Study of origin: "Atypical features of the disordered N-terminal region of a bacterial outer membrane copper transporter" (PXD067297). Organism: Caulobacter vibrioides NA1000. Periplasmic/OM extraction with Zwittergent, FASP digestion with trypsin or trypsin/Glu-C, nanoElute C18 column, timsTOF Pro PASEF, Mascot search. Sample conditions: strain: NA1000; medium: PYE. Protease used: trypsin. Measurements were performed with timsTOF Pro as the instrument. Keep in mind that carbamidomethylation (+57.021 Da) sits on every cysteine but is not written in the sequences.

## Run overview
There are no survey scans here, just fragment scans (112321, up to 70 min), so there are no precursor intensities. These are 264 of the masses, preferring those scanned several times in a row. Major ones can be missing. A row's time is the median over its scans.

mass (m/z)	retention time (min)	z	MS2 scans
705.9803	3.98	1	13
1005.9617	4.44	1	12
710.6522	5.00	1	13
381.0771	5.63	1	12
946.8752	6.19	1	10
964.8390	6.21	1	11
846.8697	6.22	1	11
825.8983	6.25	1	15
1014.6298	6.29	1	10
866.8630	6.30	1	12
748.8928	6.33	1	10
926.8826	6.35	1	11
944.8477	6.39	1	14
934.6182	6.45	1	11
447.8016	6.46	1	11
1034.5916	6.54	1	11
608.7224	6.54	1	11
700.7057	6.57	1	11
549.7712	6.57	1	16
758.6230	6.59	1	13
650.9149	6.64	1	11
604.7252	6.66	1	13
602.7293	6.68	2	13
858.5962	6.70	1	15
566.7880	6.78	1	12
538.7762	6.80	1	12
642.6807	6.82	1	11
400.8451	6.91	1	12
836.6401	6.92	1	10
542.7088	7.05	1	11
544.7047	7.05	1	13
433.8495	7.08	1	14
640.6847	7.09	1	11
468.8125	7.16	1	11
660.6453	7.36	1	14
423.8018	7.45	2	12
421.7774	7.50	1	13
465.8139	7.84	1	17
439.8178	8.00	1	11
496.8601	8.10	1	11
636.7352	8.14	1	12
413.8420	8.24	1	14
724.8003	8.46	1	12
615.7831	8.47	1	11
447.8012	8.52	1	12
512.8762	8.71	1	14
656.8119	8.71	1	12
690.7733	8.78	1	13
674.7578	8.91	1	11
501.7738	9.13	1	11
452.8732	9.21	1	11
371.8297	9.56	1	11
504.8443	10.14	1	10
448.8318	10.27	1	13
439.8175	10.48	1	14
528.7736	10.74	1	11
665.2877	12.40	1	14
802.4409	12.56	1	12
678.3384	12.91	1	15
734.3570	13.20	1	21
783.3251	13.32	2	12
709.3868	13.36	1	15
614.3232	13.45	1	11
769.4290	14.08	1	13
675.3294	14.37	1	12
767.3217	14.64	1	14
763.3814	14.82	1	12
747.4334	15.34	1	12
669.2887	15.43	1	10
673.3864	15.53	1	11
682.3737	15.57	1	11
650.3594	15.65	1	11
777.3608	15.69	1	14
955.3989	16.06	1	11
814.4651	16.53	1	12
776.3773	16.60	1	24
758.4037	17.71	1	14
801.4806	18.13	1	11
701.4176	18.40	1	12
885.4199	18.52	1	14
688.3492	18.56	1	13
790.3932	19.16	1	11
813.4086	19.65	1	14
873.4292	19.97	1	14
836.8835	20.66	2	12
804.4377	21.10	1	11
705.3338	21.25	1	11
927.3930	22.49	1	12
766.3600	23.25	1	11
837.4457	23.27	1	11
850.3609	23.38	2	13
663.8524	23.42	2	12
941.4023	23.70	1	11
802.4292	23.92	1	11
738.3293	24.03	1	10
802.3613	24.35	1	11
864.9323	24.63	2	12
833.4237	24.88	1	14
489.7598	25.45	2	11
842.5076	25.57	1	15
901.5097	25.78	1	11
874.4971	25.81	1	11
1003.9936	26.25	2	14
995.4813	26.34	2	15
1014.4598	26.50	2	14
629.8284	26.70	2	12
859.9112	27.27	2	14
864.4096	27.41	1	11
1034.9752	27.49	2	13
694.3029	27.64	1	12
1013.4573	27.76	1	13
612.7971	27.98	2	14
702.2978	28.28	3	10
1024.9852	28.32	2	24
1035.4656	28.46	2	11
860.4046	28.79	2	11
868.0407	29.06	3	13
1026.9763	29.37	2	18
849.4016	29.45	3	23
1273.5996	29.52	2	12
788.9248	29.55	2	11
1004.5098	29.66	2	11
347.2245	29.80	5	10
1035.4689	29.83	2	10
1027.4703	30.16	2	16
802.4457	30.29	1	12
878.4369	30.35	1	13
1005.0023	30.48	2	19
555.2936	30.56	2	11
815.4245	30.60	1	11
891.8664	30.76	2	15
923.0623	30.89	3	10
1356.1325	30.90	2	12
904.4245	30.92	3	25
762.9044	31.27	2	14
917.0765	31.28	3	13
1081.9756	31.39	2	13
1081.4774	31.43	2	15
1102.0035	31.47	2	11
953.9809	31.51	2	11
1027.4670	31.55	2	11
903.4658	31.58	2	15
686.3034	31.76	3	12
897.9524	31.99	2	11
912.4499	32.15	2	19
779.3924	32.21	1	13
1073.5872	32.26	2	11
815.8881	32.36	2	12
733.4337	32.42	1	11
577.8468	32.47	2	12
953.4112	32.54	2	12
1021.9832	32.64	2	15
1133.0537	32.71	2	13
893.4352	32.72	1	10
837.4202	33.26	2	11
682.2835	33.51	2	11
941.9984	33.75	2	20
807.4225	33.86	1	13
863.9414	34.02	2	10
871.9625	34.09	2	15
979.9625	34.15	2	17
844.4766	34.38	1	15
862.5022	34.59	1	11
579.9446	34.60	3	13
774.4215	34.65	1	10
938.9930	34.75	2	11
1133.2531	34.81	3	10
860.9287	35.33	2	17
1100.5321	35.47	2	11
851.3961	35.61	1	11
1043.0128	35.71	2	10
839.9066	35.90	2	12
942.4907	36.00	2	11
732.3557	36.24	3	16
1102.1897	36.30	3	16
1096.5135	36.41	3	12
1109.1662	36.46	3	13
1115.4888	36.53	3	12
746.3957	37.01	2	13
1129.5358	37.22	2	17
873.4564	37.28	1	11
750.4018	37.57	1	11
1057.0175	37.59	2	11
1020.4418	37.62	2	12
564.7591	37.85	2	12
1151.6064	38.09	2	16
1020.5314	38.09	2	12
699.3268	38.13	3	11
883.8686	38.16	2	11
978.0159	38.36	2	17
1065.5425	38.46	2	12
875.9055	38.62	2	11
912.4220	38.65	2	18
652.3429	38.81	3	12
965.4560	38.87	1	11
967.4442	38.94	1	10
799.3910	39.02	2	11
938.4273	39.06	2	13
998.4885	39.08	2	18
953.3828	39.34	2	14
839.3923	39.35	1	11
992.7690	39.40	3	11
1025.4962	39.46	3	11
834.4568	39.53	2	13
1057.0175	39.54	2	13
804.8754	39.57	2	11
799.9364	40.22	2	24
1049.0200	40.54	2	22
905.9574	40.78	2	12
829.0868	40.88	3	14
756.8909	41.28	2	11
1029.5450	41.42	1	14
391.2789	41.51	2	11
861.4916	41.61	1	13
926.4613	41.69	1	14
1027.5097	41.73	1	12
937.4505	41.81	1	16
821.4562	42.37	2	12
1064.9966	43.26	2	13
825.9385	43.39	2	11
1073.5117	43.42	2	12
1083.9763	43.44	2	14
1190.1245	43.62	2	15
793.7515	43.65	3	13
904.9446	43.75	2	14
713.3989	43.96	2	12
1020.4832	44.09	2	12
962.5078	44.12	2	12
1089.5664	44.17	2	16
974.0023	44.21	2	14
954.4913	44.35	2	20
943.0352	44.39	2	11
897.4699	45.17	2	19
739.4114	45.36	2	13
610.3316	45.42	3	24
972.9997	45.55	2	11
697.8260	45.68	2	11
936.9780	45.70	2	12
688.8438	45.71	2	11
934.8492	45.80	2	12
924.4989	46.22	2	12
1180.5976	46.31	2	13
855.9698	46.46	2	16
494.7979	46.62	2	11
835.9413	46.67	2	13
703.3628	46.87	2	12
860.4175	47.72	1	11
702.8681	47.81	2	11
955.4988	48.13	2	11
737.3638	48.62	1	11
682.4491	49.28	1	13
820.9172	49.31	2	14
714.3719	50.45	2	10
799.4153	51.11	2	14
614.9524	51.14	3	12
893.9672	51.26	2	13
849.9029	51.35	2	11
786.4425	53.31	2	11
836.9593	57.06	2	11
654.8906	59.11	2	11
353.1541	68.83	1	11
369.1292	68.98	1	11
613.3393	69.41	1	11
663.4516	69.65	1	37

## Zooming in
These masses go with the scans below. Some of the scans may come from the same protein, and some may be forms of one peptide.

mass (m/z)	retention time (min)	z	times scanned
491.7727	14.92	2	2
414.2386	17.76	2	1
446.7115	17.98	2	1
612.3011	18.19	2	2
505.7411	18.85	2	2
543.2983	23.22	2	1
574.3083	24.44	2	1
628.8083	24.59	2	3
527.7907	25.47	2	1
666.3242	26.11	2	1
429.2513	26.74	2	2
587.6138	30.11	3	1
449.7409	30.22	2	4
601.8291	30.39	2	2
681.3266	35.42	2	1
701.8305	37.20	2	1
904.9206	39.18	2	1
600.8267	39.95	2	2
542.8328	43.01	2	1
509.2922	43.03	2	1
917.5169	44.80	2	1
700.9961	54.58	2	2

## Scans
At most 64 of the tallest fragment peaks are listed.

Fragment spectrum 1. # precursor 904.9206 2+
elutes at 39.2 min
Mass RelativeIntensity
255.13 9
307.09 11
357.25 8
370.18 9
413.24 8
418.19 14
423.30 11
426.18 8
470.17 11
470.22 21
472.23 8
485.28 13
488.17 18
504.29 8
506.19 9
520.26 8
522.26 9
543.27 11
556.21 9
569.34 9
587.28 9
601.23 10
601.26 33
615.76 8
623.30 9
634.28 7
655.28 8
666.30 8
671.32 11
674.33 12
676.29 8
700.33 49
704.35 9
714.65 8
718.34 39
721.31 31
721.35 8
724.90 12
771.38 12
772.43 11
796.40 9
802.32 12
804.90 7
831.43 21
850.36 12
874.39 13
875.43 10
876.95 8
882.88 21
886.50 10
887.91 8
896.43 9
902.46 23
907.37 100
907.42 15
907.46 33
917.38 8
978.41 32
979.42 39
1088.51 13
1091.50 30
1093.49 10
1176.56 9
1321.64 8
Peak annotations: 634.28 = y(6); 721.31 = y(7); 850.36 = y(8); 907.37 = y(9); 978.41 = y(10); 1091.50 = y(11); 718.34 = b(7); 831.43 = b(8); 902.46 = b(9); 1088.51 = b(11); 587.28 = y(12)-NH3 2+; 470.22 = b(5)-H2O; 601.26 = b(6)-H2O; 700.33 = b(7)-H2O
Proposed peptides:
1. DALSTMVLAGESDTGADR (90%)
Source protein: Carboxypeptidase Q (CCNA_02627, A0A0H3CB13)

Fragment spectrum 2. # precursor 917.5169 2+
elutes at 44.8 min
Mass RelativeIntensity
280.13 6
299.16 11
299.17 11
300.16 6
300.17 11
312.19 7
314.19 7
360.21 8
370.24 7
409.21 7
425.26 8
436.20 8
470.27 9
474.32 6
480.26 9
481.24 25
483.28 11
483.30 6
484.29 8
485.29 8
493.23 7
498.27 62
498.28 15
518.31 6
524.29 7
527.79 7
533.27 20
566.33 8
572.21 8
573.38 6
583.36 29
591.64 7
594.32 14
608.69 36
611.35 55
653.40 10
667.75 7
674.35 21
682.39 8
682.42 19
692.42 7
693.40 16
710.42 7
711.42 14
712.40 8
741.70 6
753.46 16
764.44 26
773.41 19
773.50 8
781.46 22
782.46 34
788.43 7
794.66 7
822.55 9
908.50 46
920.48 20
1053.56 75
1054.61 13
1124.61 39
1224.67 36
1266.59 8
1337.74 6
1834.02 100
Peak annotations: 788.43 = y(7); 1053.56 = y(10); 1124.61 = y(11); 299.17 = b(3); 498.27 = b(5); 611.35 = b(6); 710.42 = b(7); 781.46 = b(8); 480.26 = b(5)-H2O; 481.24 = b(5)-NH3; 594.32 = b(6)-NH3; 692.42 = b(7)-H2O; 693.40 = b(7)-NH3; 764.44 = b(8)-NH3; 470.27 = a(5); 583.36 = a(6); 682.42 = a(7); 753.46 = a(8); 908.50 = p-H2O 2+; 1834.02 = p
Proposed peptides:
1. QGLQALVAPPAGLTQVDR (90%)
Source protein: Type II secretion system core protein G (CCNA_00175, A0A0H3C653)

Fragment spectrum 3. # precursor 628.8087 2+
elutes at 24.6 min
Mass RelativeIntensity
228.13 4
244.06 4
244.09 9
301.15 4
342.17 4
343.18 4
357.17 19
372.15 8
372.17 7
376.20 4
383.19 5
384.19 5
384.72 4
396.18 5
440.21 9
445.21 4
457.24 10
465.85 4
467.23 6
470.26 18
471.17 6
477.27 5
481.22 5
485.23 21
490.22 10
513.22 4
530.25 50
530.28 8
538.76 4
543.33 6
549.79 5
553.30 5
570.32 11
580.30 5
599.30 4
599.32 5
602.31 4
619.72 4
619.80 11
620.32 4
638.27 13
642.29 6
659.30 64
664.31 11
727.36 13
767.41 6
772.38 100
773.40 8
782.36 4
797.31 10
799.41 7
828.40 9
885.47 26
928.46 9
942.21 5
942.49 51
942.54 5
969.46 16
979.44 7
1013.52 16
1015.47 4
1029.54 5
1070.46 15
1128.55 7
Peak annotations: 530.25 = y(4); 659.30 = y(5); 772.38 = y(6); 885.47 = y(7); 942.49 = y(8); 1013.52 = y(9); 1128.55 = y(10); 244.09 = b(3); 372.15 = b(5); 485.23 = b(6); 727.36 = b(8); 513.22 = y(4)-NH3; 467.23 = b(6)-H2O; 580.30 = b(7)-H2O; 457.24 = a(6); 619.80 = p-H2O 2+; 357.17 = int DAGL
Proposed peptides:
1. GADAGLIEPEER (99%)
Source protein: Magnesium and cobalt efflux protein corC-like protein (CCNA_00369, A0A0H3C5Q3)

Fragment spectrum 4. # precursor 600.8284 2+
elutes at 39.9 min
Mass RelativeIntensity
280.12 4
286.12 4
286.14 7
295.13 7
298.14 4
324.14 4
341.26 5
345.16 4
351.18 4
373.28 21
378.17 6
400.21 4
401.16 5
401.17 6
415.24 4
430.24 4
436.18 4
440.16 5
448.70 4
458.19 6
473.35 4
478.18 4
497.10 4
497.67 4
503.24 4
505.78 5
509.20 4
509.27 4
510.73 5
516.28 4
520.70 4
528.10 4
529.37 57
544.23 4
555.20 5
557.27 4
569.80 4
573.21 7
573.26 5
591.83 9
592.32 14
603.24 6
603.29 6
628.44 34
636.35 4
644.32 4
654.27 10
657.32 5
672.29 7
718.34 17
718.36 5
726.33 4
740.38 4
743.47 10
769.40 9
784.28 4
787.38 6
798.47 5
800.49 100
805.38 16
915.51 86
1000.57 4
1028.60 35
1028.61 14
Peak annotations: 373.28 = y(3); 529.37 = y(5); 628.44 = y(6); 743.47 = y(7); 800.49 = y(8); 915.51 = y(9); 1028.60 = y(10); 286.14 = b(3); 401.17 = b(4); 458.19 = b(5); 573.21 = b(6); 672.29 = b(7); 555.20 = b(6)-H2O; 654.27 = b(7)-H2O; 591.83 = p-H2O 2+; 592.32 = p-NH3 2+
Proposed peptides:
1. GDLDGDVGVLLK (99%)
Source protein: Magnesium and cobalt efflux protein corC-like protein (CCNA_00369, A0A0H3C5Q3)

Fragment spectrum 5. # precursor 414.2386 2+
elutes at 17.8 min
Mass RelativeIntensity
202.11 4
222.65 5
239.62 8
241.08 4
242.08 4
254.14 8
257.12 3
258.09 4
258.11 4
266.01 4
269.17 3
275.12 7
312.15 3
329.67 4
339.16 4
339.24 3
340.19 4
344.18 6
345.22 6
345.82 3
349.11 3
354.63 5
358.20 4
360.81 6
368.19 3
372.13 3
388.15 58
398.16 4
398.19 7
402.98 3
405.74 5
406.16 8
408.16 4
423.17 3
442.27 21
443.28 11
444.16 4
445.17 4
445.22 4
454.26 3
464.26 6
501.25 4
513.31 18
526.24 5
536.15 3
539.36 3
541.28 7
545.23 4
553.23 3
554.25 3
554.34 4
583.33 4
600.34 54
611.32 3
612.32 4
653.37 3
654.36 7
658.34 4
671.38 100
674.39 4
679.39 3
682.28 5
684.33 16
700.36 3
Peak annotations: 345.22 = y(3); 442.27 = y(4); 513.31 = y(5); 600.34 = y(6); 671.38 = y(7); 653.37 = b(8); 583.33 = y(6)-NH3; 654.36 = y(7)-NH3; 368.19 = b(5)-H2O
Proposed peptides:
1. GVASAPAVR (99%)
Source protein: Glycerol-3-phosphate dehydrogenase [NAD(P)+] (gpsA, P58141)

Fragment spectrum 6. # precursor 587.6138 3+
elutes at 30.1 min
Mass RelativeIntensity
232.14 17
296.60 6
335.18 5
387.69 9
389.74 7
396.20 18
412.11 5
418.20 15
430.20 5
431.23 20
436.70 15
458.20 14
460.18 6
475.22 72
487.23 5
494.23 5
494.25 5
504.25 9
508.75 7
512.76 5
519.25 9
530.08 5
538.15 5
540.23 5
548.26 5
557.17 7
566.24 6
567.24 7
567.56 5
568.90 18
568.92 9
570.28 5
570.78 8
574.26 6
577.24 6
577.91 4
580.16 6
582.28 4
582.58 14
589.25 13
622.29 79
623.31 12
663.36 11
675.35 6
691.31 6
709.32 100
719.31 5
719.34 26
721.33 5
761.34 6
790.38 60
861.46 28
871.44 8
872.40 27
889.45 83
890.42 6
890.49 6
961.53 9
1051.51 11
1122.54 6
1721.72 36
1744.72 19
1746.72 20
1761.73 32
Peak annotations: 232.14 = y(2); 418.20 = y(4); 475.22 = y(5); 622.29 = y(6); 709.32 = y(7); 872.40 = y(8); 436.70 = y(8) 2+; 675.35 = b(8); 790.38 = b(9); 889.45 = b(10); 570.28 = b(12) 2+; 458.20 = y(5)-NH3; 691.31 = y(7)-H2O; 871.44 = b(10)-H2O
Proposed peptides:
1. APGAHGAIDVYSFGADGR (90%)
Source protein: Type II secretion system core protein G (CCNA_00175, A0A0H3C653)

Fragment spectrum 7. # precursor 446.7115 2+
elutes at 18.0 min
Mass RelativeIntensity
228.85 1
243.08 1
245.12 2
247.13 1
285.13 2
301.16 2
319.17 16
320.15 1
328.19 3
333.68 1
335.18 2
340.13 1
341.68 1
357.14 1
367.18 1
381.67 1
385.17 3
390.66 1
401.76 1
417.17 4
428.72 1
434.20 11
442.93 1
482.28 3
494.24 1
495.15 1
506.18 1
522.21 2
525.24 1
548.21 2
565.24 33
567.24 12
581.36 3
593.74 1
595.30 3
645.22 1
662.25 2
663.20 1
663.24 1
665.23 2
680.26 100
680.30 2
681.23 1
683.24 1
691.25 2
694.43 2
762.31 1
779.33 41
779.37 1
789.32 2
Peak annotations: 319.17 = y(3); 434.20 = y(4); 565.24 = y(5); 680.26 = y(6); 779.33 = y(7); 328.19 = b(3); 245.12 = y(2)-NH3; 301.16 = y(3)-H2O; 417.17 = y(4)-NH3; 548.21 = y(5)-NH3; 662.25 = y(6)-H2O; 663.24 = y(6)-NH3; 762.31 = y(7)-NH3
Proposed peptides:
1. IVDMDGSR (99%)
Source protein: Magnesium and cobalt efflux protein corC-like protein (CCNA_00369, A0A0H3C5Q3)

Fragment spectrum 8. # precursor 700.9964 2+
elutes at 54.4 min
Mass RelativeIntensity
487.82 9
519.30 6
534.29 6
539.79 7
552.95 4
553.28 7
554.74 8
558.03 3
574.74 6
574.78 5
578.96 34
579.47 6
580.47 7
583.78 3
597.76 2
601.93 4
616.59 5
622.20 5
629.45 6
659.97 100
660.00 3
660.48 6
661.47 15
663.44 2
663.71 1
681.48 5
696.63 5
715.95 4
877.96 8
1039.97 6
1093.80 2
Peak annotations: none
Proposed peptides: none found

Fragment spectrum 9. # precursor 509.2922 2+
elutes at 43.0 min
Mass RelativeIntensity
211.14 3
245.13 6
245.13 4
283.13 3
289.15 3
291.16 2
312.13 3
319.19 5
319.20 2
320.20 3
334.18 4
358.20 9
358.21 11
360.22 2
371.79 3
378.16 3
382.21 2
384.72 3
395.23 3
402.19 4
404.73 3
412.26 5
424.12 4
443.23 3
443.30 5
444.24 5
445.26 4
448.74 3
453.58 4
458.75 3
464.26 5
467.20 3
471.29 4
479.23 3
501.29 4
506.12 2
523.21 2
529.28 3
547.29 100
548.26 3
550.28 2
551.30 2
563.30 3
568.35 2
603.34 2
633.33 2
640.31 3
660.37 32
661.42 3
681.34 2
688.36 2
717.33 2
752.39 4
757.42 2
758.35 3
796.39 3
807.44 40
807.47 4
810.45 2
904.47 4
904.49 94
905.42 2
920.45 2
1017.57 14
Peak annotations: 547.29 = y(5); 660.37 = y(6); 807.44 = y(7); 904.49 = y(8); 211.14 = b(2); 358.21 = b(3); 471.29 = b(4); 568.35 = b(5); 529.28 = y(5)-H2O; 444.24 = y(8)-NH3 2+; 443.30 = a(4); 1017.57 = p; 245.13 = int PF; 443.23 = int IPMT
Proposed peptides:
1. LPFIPMTAK (99%)
Source protein: Phosphomethylpyrimidine synthase (thiC, B8GX84)

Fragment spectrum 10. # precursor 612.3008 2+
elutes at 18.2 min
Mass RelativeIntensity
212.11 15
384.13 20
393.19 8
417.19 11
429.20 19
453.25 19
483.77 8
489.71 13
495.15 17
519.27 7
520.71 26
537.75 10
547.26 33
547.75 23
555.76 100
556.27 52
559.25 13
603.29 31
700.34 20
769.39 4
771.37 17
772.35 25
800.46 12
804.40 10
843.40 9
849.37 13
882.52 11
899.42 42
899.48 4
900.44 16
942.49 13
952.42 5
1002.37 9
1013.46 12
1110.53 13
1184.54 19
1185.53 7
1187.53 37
Peak annotations: 700.34 = y(6); 771.37 = y(7); 899.42 = y(9); 1013.46 = y(10); 1110.53 = y(11); 555.76 = y(11) 2+; 453.25 = b(5); 547.26 = y(11)-NH3 2+; 603.29 = p-H2O 2+
Proposed peptides:
1. LPNGAASTYSSR (80%)
2. something unlisted (20%)
Source protein: YjgP/YjgQ family membrane permease (CCNA_01762, A0A0H3C867), if the peptide is right

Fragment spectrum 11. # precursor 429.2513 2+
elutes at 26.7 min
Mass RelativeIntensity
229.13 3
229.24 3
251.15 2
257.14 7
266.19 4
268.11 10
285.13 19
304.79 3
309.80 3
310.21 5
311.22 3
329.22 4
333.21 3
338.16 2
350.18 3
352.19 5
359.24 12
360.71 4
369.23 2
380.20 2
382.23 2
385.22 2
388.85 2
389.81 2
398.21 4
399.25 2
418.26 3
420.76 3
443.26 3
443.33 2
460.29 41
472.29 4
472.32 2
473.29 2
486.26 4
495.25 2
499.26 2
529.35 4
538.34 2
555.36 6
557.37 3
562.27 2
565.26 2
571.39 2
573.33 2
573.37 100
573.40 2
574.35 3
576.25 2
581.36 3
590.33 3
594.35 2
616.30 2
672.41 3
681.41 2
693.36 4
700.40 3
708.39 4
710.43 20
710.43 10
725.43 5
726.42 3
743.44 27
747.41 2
Peak annotations: 359.24 = y(3); 460.29 = y(4); 573.37 = y(5); 710.43 = y(6); 285.13 = b(2); 398.21 = b(3); 229.13 = y(2)-NH3; 443.26 = y(4)-NH3; 555.36 = y(5)-H2O; 380.20 = b(3)-H2O; 594.35 = b(5)-H2O; 257.14 = a(2); 251.15 = int HL
Proposed peptides:
1. FHLTIAR (95%)
Source protein: GntR-family transcriptional regulator (CCNA_02904, A0A0H3CAZ4)

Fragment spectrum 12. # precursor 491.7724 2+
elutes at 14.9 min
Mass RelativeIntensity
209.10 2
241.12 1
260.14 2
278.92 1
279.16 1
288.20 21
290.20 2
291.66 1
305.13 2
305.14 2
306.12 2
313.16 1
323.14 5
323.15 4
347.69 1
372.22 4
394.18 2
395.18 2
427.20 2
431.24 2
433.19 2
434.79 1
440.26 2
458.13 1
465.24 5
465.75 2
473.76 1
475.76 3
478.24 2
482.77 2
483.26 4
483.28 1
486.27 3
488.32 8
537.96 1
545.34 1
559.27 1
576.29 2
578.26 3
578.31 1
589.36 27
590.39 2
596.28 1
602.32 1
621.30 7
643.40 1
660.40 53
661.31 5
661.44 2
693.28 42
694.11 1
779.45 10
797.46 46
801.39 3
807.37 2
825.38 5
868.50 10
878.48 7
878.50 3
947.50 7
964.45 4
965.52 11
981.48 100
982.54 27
Peak annotations: 488.32 = y(4); 589.36 = y(5); 660.40 = y(6); 797.46 = y(7); 868.50 = y(8); 323.15 = b(3); 394.18 = b(4); 372.22 = y(3)-NH3; 779.45 = y(7)-H2O; 305.14 = b(3)-H2O; 306.12 = b(3)-NH3; 576.29 = b(6)-H2O; 482.77 = p-H2O 2+; 483.26 = p-NH3 2+; 982.54 = p
Proposed peptides:
1. NAHATVITR (99%)
Source protein: Glycerol-3-phosphate dehydrogenase [NAD(P)+] (gpsA, P58141)

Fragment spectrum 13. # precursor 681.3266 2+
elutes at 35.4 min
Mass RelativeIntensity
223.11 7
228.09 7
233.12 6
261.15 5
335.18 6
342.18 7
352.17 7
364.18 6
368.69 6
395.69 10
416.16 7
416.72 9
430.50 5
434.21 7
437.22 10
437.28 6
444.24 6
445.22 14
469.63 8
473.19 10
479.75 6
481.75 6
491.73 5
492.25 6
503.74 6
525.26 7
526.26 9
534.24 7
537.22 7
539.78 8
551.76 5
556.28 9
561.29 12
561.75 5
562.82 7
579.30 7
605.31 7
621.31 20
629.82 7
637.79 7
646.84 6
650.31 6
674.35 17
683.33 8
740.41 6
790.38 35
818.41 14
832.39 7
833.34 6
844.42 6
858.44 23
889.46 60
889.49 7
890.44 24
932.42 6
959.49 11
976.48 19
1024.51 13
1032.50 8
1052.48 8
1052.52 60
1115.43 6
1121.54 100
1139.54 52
Peak annotations: 223.11 = y(2); 473.19 = y(4); 790.38 = b(9); 395.69 = b(9) 2+; 889.46 = b(10); 445.22 = b(10) 2+; 1052.52 = b(11); 1139.54 = b(12); 1121.54 = b(12)-H2O; 1024.51 = a(11)
Proposed peptides:
1. APGAHGAIDVYSFG (35%)
2. something unlisted (65%)
Source protein: Type II secretion system core protein G (CCNA_00175, A0A0H3C653), if the peptide is right

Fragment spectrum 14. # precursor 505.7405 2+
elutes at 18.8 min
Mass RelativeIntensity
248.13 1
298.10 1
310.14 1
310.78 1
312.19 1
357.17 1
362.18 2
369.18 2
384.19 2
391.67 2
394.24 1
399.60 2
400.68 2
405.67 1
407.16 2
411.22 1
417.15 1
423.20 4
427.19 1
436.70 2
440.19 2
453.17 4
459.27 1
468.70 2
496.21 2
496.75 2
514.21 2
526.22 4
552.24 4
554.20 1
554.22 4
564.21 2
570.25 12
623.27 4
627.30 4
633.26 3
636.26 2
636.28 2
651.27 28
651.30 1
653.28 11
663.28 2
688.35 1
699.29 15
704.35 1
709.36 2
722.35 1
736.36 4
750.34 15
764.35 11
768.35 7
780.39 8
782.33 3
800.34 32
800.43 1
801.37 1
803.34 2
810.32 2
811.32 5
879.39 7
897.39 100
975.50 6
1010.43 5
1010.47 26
Peak annotations: 384.19 = y(3); 570.25 = y(5); 699.29 = y(6); 800.34 = y(7); 400.68 = y(7) 2+; 897.39 = y(8); 627.30 = b(6); 764.35 = b(7); 552.24 = y(5)-H2O; 782.33 = y(7)-H2O; 391.67 = y(7)-H2O 2+; 879.39 = y(8)-H2O; 440.19 = y(8)-H2O 2+; 736.36 = a(7); 1010.47 = p; 423.20 = int GEHV; 453.17 = int EGEH; 514.21 = int PTEGE
Proposed peptides:
1. LPTEGEHVE (99%)
Source protein: Magnesium and cobalt efflux protein corC-like protein (CCNA_00369, A0A0H3C5Q3)

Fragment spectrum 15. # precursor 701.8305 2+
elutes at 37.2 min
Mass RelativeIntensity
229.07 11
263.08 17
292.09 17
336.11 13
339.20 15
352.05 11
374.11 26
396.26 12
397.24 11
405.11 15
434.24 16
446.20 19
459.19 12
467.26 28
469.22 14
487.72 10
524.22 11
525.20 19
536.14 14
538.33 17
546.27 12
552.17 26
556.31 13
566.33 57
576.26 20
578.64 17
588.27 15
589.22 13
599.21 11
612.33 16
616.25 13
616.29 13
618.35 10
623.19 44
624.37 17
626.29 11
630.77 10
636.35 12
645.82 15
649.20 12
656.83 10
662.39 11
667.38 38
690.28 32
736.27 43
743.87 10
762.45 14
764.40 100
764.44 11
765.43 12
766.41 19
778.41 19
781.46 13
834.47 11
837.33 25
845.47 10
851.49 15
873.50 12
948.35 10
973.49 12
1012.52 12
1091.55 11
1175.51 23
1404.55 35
Peak annotations: 263.08 = y(2); 552.17 = y(4); 623.19 = y(5); 736.27 = y(6); 837.33 = y(7); 1175.51 = y(11); 467.26 = b(5); 566.33 = b(6); 667.38 = b(7); 851.49 = b(9); 374.11 = y(3)-H2O; 762.45 = b(8)-H2O; 834.47 = b(9)-NH3; 538.33 = a(6); 339.20 = int PAAV
Proposed peptides:
1. NLPAAVTLACEDE (99%)
Source protein: Glycerol-3-phosphate dehydrogenase [NAD(P)+] (gpsA, P58141)

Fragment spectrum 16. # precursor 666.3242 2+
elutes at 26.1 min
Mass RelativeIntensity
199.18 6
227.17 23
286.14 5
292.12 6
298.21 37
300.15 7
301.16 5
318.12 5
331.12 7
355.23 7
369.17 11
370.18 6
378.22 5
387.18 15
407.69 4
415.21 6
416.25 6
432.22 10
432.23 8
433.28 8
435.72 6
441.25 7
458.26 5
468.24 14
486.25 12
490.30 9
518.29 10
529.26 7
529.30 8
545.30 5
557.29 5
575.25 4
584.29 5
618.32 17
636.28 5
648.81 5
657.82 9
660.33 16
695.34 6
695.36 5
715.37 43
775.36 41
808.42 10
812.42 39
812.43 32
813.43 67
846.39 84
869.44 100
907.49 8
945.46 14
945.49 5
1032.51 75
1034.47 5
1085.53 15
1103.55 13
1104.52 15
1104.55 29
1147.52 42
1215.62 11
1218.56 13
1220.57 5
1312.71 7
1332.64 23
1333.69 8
Peak annotations: 432.22 = y(4); 545.30 = y(5); 660.33 = y(6); 775.36 = y(7); 846.39 = y(8); 945.46 = y(9); 1032.51 = y(10); 1147.52 = y(11); 1218.56 = y(12); 300.15 = b(3); 387.18 = b(4); 486.25 = b(5); 557.29 = b(6); 468.24 = b(5)-H2O; 458.26 = a(5); 529.30 = a(6); 657.82 = p-NH3 2+; 286.14 = int VAD
Proposed peptides:
1. IADSVADDIEAGR (99%)
Source protein: GntR-family transcriptional regulator (CCNA_02904, A0A0H3CAZ4)
Likely co-fragmented peptide: ILAYGPPPTSGTR (2+), giving 298.21 = b(3); 618.32 = y(6); 715.37 = y(7); 812.42 = y(8); 869.44 = y(9); 1103.55 = y(11)

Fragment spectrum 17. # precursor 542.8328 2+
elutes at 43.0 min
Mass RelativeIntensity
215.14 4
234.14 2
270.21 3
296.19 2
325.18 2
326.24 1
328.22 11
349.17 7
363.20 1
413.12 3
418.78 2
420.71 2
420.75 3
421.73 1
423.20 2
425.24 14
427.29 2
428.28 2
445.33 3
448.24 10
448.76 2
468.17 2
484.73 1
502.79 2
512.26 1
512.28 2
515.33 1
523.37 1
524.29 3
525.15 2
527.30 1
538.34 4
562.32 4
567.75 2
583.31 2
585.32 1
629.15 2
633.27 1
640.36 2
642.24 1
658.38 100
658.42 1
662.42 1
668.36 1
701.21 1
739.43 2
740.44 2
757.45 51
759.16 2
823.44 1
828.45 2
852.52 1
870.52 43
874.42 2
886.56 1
Peak annotations: 234.14 = y(2); 349.17 = y(3); 448.24 = y(4); 658.38 = y(6); 757.45 = y(7); 870.52 = y(8); 215.14 = b(2); 328.22 = b(3); 427.29 = b(4); 640.36 = y(6)-H2O; 739.43 = y(7)-H2O; 852.52 = y(8)-H2O; 425.24 = int PLVD
Proposed peptides:
1. TLLVPLVDSK (99%)
Source protein: DNA (cytosine-5-)-methyltransferase (CCNA_03741, A0A0H3CFS9)

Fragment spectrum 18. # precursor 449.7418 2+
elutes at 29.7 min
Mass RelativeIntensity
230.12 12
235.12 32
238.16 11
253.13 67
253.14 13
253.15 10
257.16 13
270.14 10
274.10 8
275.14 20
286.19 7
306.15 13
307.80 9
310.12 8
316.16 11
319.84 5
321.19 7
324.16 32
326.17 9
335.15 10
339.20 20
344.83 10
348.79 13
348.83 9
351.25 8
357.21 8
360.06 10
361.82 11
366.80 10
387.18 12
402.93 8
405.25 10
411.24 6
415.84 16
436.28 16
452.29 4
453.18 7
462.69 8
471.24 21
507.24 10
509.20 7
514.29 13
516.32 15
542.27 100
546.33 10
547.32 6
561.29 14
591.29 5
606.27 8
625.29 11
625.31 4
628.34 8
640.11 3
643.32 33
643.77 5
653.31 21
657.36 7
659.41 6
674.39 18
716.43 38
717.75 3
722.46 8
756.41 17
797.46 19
Peak annotations: 253.13 = y(2); 324.16 = y(3); 471.24 = y(4); 542.27 = y(5); 643.32 = y(6); 756.41 = y(7); 357.21 = b(4); 625.31 = y(6)-H2O; 238.16 = b(3)-H2O; 339.20 = b(4)-H2O; 628.34 = b(7)-H2O; 316.16 = int FAP
Proposed peptides:
1. AALTAFAPH (99%)
Source protein: Glycerol-3-phosphate dehydrogenase [NAD(P)+] (gpsA, P58141)

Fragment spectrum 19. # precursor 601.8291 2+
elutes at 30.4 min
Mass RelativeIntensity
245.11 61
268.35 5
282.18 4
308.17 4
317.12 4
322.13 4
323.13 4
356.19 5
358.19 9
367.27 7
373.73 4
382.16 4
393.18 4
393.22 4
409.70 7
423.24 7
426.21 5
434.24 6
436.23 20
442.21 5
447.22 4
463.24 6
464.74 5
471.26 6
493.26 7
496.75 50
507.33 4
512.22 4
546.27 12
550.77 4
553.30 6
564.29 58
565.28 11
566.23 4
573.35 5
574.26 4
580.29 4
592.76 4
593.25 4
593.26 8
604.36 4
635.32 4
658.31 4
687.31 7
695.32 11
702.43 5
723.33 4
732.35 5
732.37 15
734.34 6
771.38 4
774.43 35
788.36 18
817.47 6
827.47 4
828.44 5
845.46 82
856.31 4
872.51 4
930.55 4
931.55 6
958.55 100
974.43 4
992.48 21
Peak annotations: 245.11 = y(2); 358.19 = y(3); 308.17 = b(3); 436.23 = b(4); 564.29 = b(5); 774.43 = b(7); 845.46 = b(8); 423.24 = b(8) 2+; 958.55 = b(9); 828.44 = b(8)-NH3; 471.26 = b(9)-NH3 2+; 817.47 = a(8); 930.55 = a(9); 282.18 = int PLA; 356.19 = int VQQ
Proposed peptides:
1. AHVQQPLAIPE (99%)
Source protein: Magnesium and cobalt efflux protein corC-like protein (CCNA_00369, A0A0H3C5Q3)

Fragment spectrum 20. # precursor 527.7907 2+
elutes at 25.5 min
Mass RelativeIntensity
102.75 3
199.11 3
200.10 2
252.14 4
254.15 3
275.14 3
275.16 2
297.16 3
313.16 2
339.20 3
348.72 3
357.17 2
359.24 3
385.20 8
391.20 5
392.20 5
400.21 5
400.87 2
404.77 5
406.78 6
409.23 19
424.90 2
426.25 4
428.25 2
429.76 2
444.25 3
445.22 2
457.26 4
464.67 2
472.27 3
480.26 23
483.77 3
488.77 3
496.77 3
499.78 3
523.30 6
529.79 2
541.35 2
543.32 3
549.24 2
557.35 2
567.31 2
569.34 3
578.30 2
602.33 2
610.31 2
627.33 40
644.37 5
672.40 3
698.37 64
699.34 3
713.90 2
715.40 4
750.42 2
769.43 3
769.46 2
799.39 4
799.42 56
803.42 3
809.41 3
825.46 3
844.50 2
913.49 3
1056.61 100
Compared with scan 18, this peptide measures about 156.10 Da heavier. Shifted by that mass: that scan's y(2) to 409.23 (y(3) here), y(3) to 480.26 (y(4) here), y(4) to 627.33 (y(5) here), y(5) to 698.37 (y(6) here), y(6) to 799.42 (y(7) here).
Peak annotations: 409.23 = y(3); 480.26 = y(4); 627.33 = y(5); 698.37 = y(6); 799.42 = y(7); 400.21 = y(7) 2+; 428.25 = b(5); 392.20 = y(3)-NH3; 610.31 = y(5)-NH3; 391.20 = y(7)-H2O 2+; 483.77 = y(9)-NH3 2+; 339.20 = b(4)-H2O
Proposed peptides:
1. AALTAFAPHR (99%)
Source protein: Glycerol-3-phosphate dehydrogenase [NAD(P)+] (gpsA, P58141)

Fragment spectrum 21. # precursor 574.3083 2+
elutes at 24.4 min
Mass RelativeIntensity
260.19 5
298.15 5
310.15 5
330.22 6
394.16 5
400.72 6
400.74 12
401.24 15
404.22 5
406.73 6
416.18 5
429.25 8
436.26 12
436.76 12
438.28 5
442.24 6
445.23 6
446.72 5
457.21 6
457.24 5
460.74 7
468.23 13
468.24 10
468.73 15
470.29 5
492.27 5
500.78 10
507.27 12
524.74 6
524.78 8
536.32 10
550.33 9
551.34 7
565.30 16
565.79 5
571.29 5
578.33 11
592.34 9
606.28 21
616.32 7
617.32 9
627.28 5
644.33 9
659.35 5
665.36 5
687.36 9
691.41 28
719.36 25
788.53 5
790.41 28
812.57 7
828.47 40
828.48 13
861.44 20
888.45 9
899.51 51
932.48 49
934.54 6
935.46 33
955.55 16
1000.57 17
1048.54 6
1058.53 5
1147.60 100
Peak annotations: 457.21 = y(4); 935.46 = y(8); 468.23 = y(8) 2+; 1048.54 = y(9); 524.78 = y(9) 2+; 578.33 = b(5); 691.41 = b(6); 828.47 = b(7); 899.51 = b(8); 1000.57 = b(9); 500.78 = b(9) 2+; 665.36 = y(6)-H2O; 550.33 = a(5); 565.30 = p-H2O 2+; 565.79 = p-NH3 2+; 1147.60 = p; 310.15 = int HAT; 468.73 = y(8) 2+ isotope
Proposed peptides:
1. VIDHLLHATE (99%)
Source protein: GntR-family transcriptional regulator (CCNA_02904, A0A0H3CAZ4)

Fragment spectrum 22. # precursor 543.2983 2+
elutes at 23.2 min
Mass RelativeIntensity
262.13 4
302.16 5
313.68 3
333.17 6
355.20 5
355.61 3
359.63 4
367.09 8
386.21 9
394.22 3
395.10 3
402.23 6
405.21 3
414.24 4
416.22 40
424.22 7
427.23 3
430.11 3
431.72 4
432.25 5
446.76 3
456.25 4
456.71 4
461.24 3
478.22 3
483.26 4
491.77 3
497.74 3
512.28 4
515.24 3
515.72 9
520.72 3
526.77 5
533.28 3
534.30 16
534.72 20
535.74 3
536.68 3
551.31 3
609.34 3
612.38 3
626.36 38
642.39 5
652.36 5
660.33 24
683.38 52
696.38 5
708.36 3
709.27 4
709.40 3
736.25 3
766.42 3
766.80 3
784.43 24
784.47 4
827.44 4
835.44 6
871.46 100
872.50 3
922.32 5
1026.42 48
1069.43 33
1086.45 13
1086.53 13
Peak annotations: 416.22 = y(4); 626.36 = y(6); 313.68 = y(6) 2+; 683.38 = y(7); 784.43 = y(8); 871.46 = y(9); 302.16 = b(3); 512.28 = y(5)-NH3; 609.34 = y(6)-NH3; 766.42 = y(8)-H2O; 427.23 = y(9)-H2O 2+; 652.36 = b(7)-H2O; 534.30 = p-H2O 2+
Proposed peptides:
1. TISTGPIPGSR (99%)
Source protein: Phosphomethylpyrimidine synthase (thiC, B8GX84)

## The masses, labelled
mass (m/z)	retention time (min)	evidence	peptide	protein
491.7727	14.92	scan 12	NAHATVITR	gpsA
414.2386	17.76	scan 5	GVASAPAVR	gpsA
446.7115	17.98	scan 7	IVDMDGSR	Magnesium and cobalt efflux protein corC-like protein (A0A0H3C5Q3)
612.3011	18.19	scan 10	LPNGAASTYSSR (uncertain)	YjgP/YjgQ family membrane permease (A0A0H3C867), if the peptide is right
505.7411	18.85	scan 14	LPTEGEHVE	Magnesium and cobalt efflux protein corC-like protein (A0A0H3C5Q3)
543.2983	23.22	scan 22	TISTGPIPGSR	thiC
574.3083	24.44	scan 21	VIDHLLHATE	GntR-family transcriptional regulator (A0A0H3CAZ4)
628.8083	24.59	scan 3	GADAGLIEPEER	Magnesium and cobalt efflux protein corC-like protein (A0A0H3C5Q3)
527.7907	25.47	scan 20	AALTAFAPHR	gpsA
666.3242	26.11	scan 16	IADSVADDIEAGR	GntR-family transcriptional regulator (A0A0H3CAZ4)
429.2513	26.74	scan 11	FHLTIAR	GntR-family transcriptional regulator (A0A0H3CAZ4)
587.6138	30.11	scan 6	APGAHGAIDVYSFGADGR	Type II secretion system core protein G (A0A0H3C653)
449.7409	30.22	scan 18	AALTAFAPH	gpsA
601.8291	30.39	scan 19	AHVQQPLAIPE	Magnesium and cobalt efflux protein corC-like protein (A0A0H3C5Q3)
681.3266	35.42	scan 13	APGAHGAIDVYSFG (only a guess)	Type II secretion system core protein G (A0A0H3C653), if the peptide is right
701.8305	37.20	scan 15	NLPAAVTLACEDE	gpsA
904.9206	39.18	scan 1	DALSTMVLAGESDTGADR	Carboxypeptidase Q (A0A0H3CB13)
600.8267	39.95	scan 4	GDLDGDVGVLLK	Magnesium and cobalt efflux protein corC-like protein (A0A0H3C5Q3)
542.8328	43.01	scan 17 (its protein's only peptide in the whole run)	TLLVPLVDSK	DNA (cytosine-5-)-methyltransferase (A0A0H3CFS9) (rests on one peptide)
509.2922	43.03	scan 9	LPFIPMTAK	thiC
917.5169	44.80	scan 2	QGLQALVAPPAGLTQVDR	Type II secretion system core protein G (A0A0H3C653)
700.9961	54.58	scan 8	unassigned	-

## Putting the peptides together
- Scans 2 and 6: 2 peptides of Type II secretion system core protein G (CCNA_00175, A0A0H3C653). These scans cover residues 79-96 and 119-136 of its 150 residues. Scan 13 may belong here too.
- Scans 3, 4, 7, 14 and 19: 5 peptides of Magnesium and cobalt efflux protein corC-like protein (CCNA_00369, A0A0H3C5Q3). These scans cover residues 190-201, 255-266, 283-293, 396-404 and 412-419 of its 437 residues.
- Scans 5, 12, 15, 18 and 20: 5 peptides of Glycerol-3-phosphate dehydrogenase [NAD(P)+] (gpsA, P58141). These scans cover residues 87-96, 145-157, 208-216 and 281-289 of its 331 residues.
- Scans 9 and 22: 2 peptides of Phosphomethylpyrimidine synthase (thiC, B8GX84). These scans cover residues 13-23 and 318-326 of its 612 residues.
- Scans 11, 16 and 21: 3 peptides of GntR-family transcriptional regulator (CCNA_02904, A0A0H3CAZ4). These scans cover residues 11-23, 141-147 and 216-225 of its 249 residues.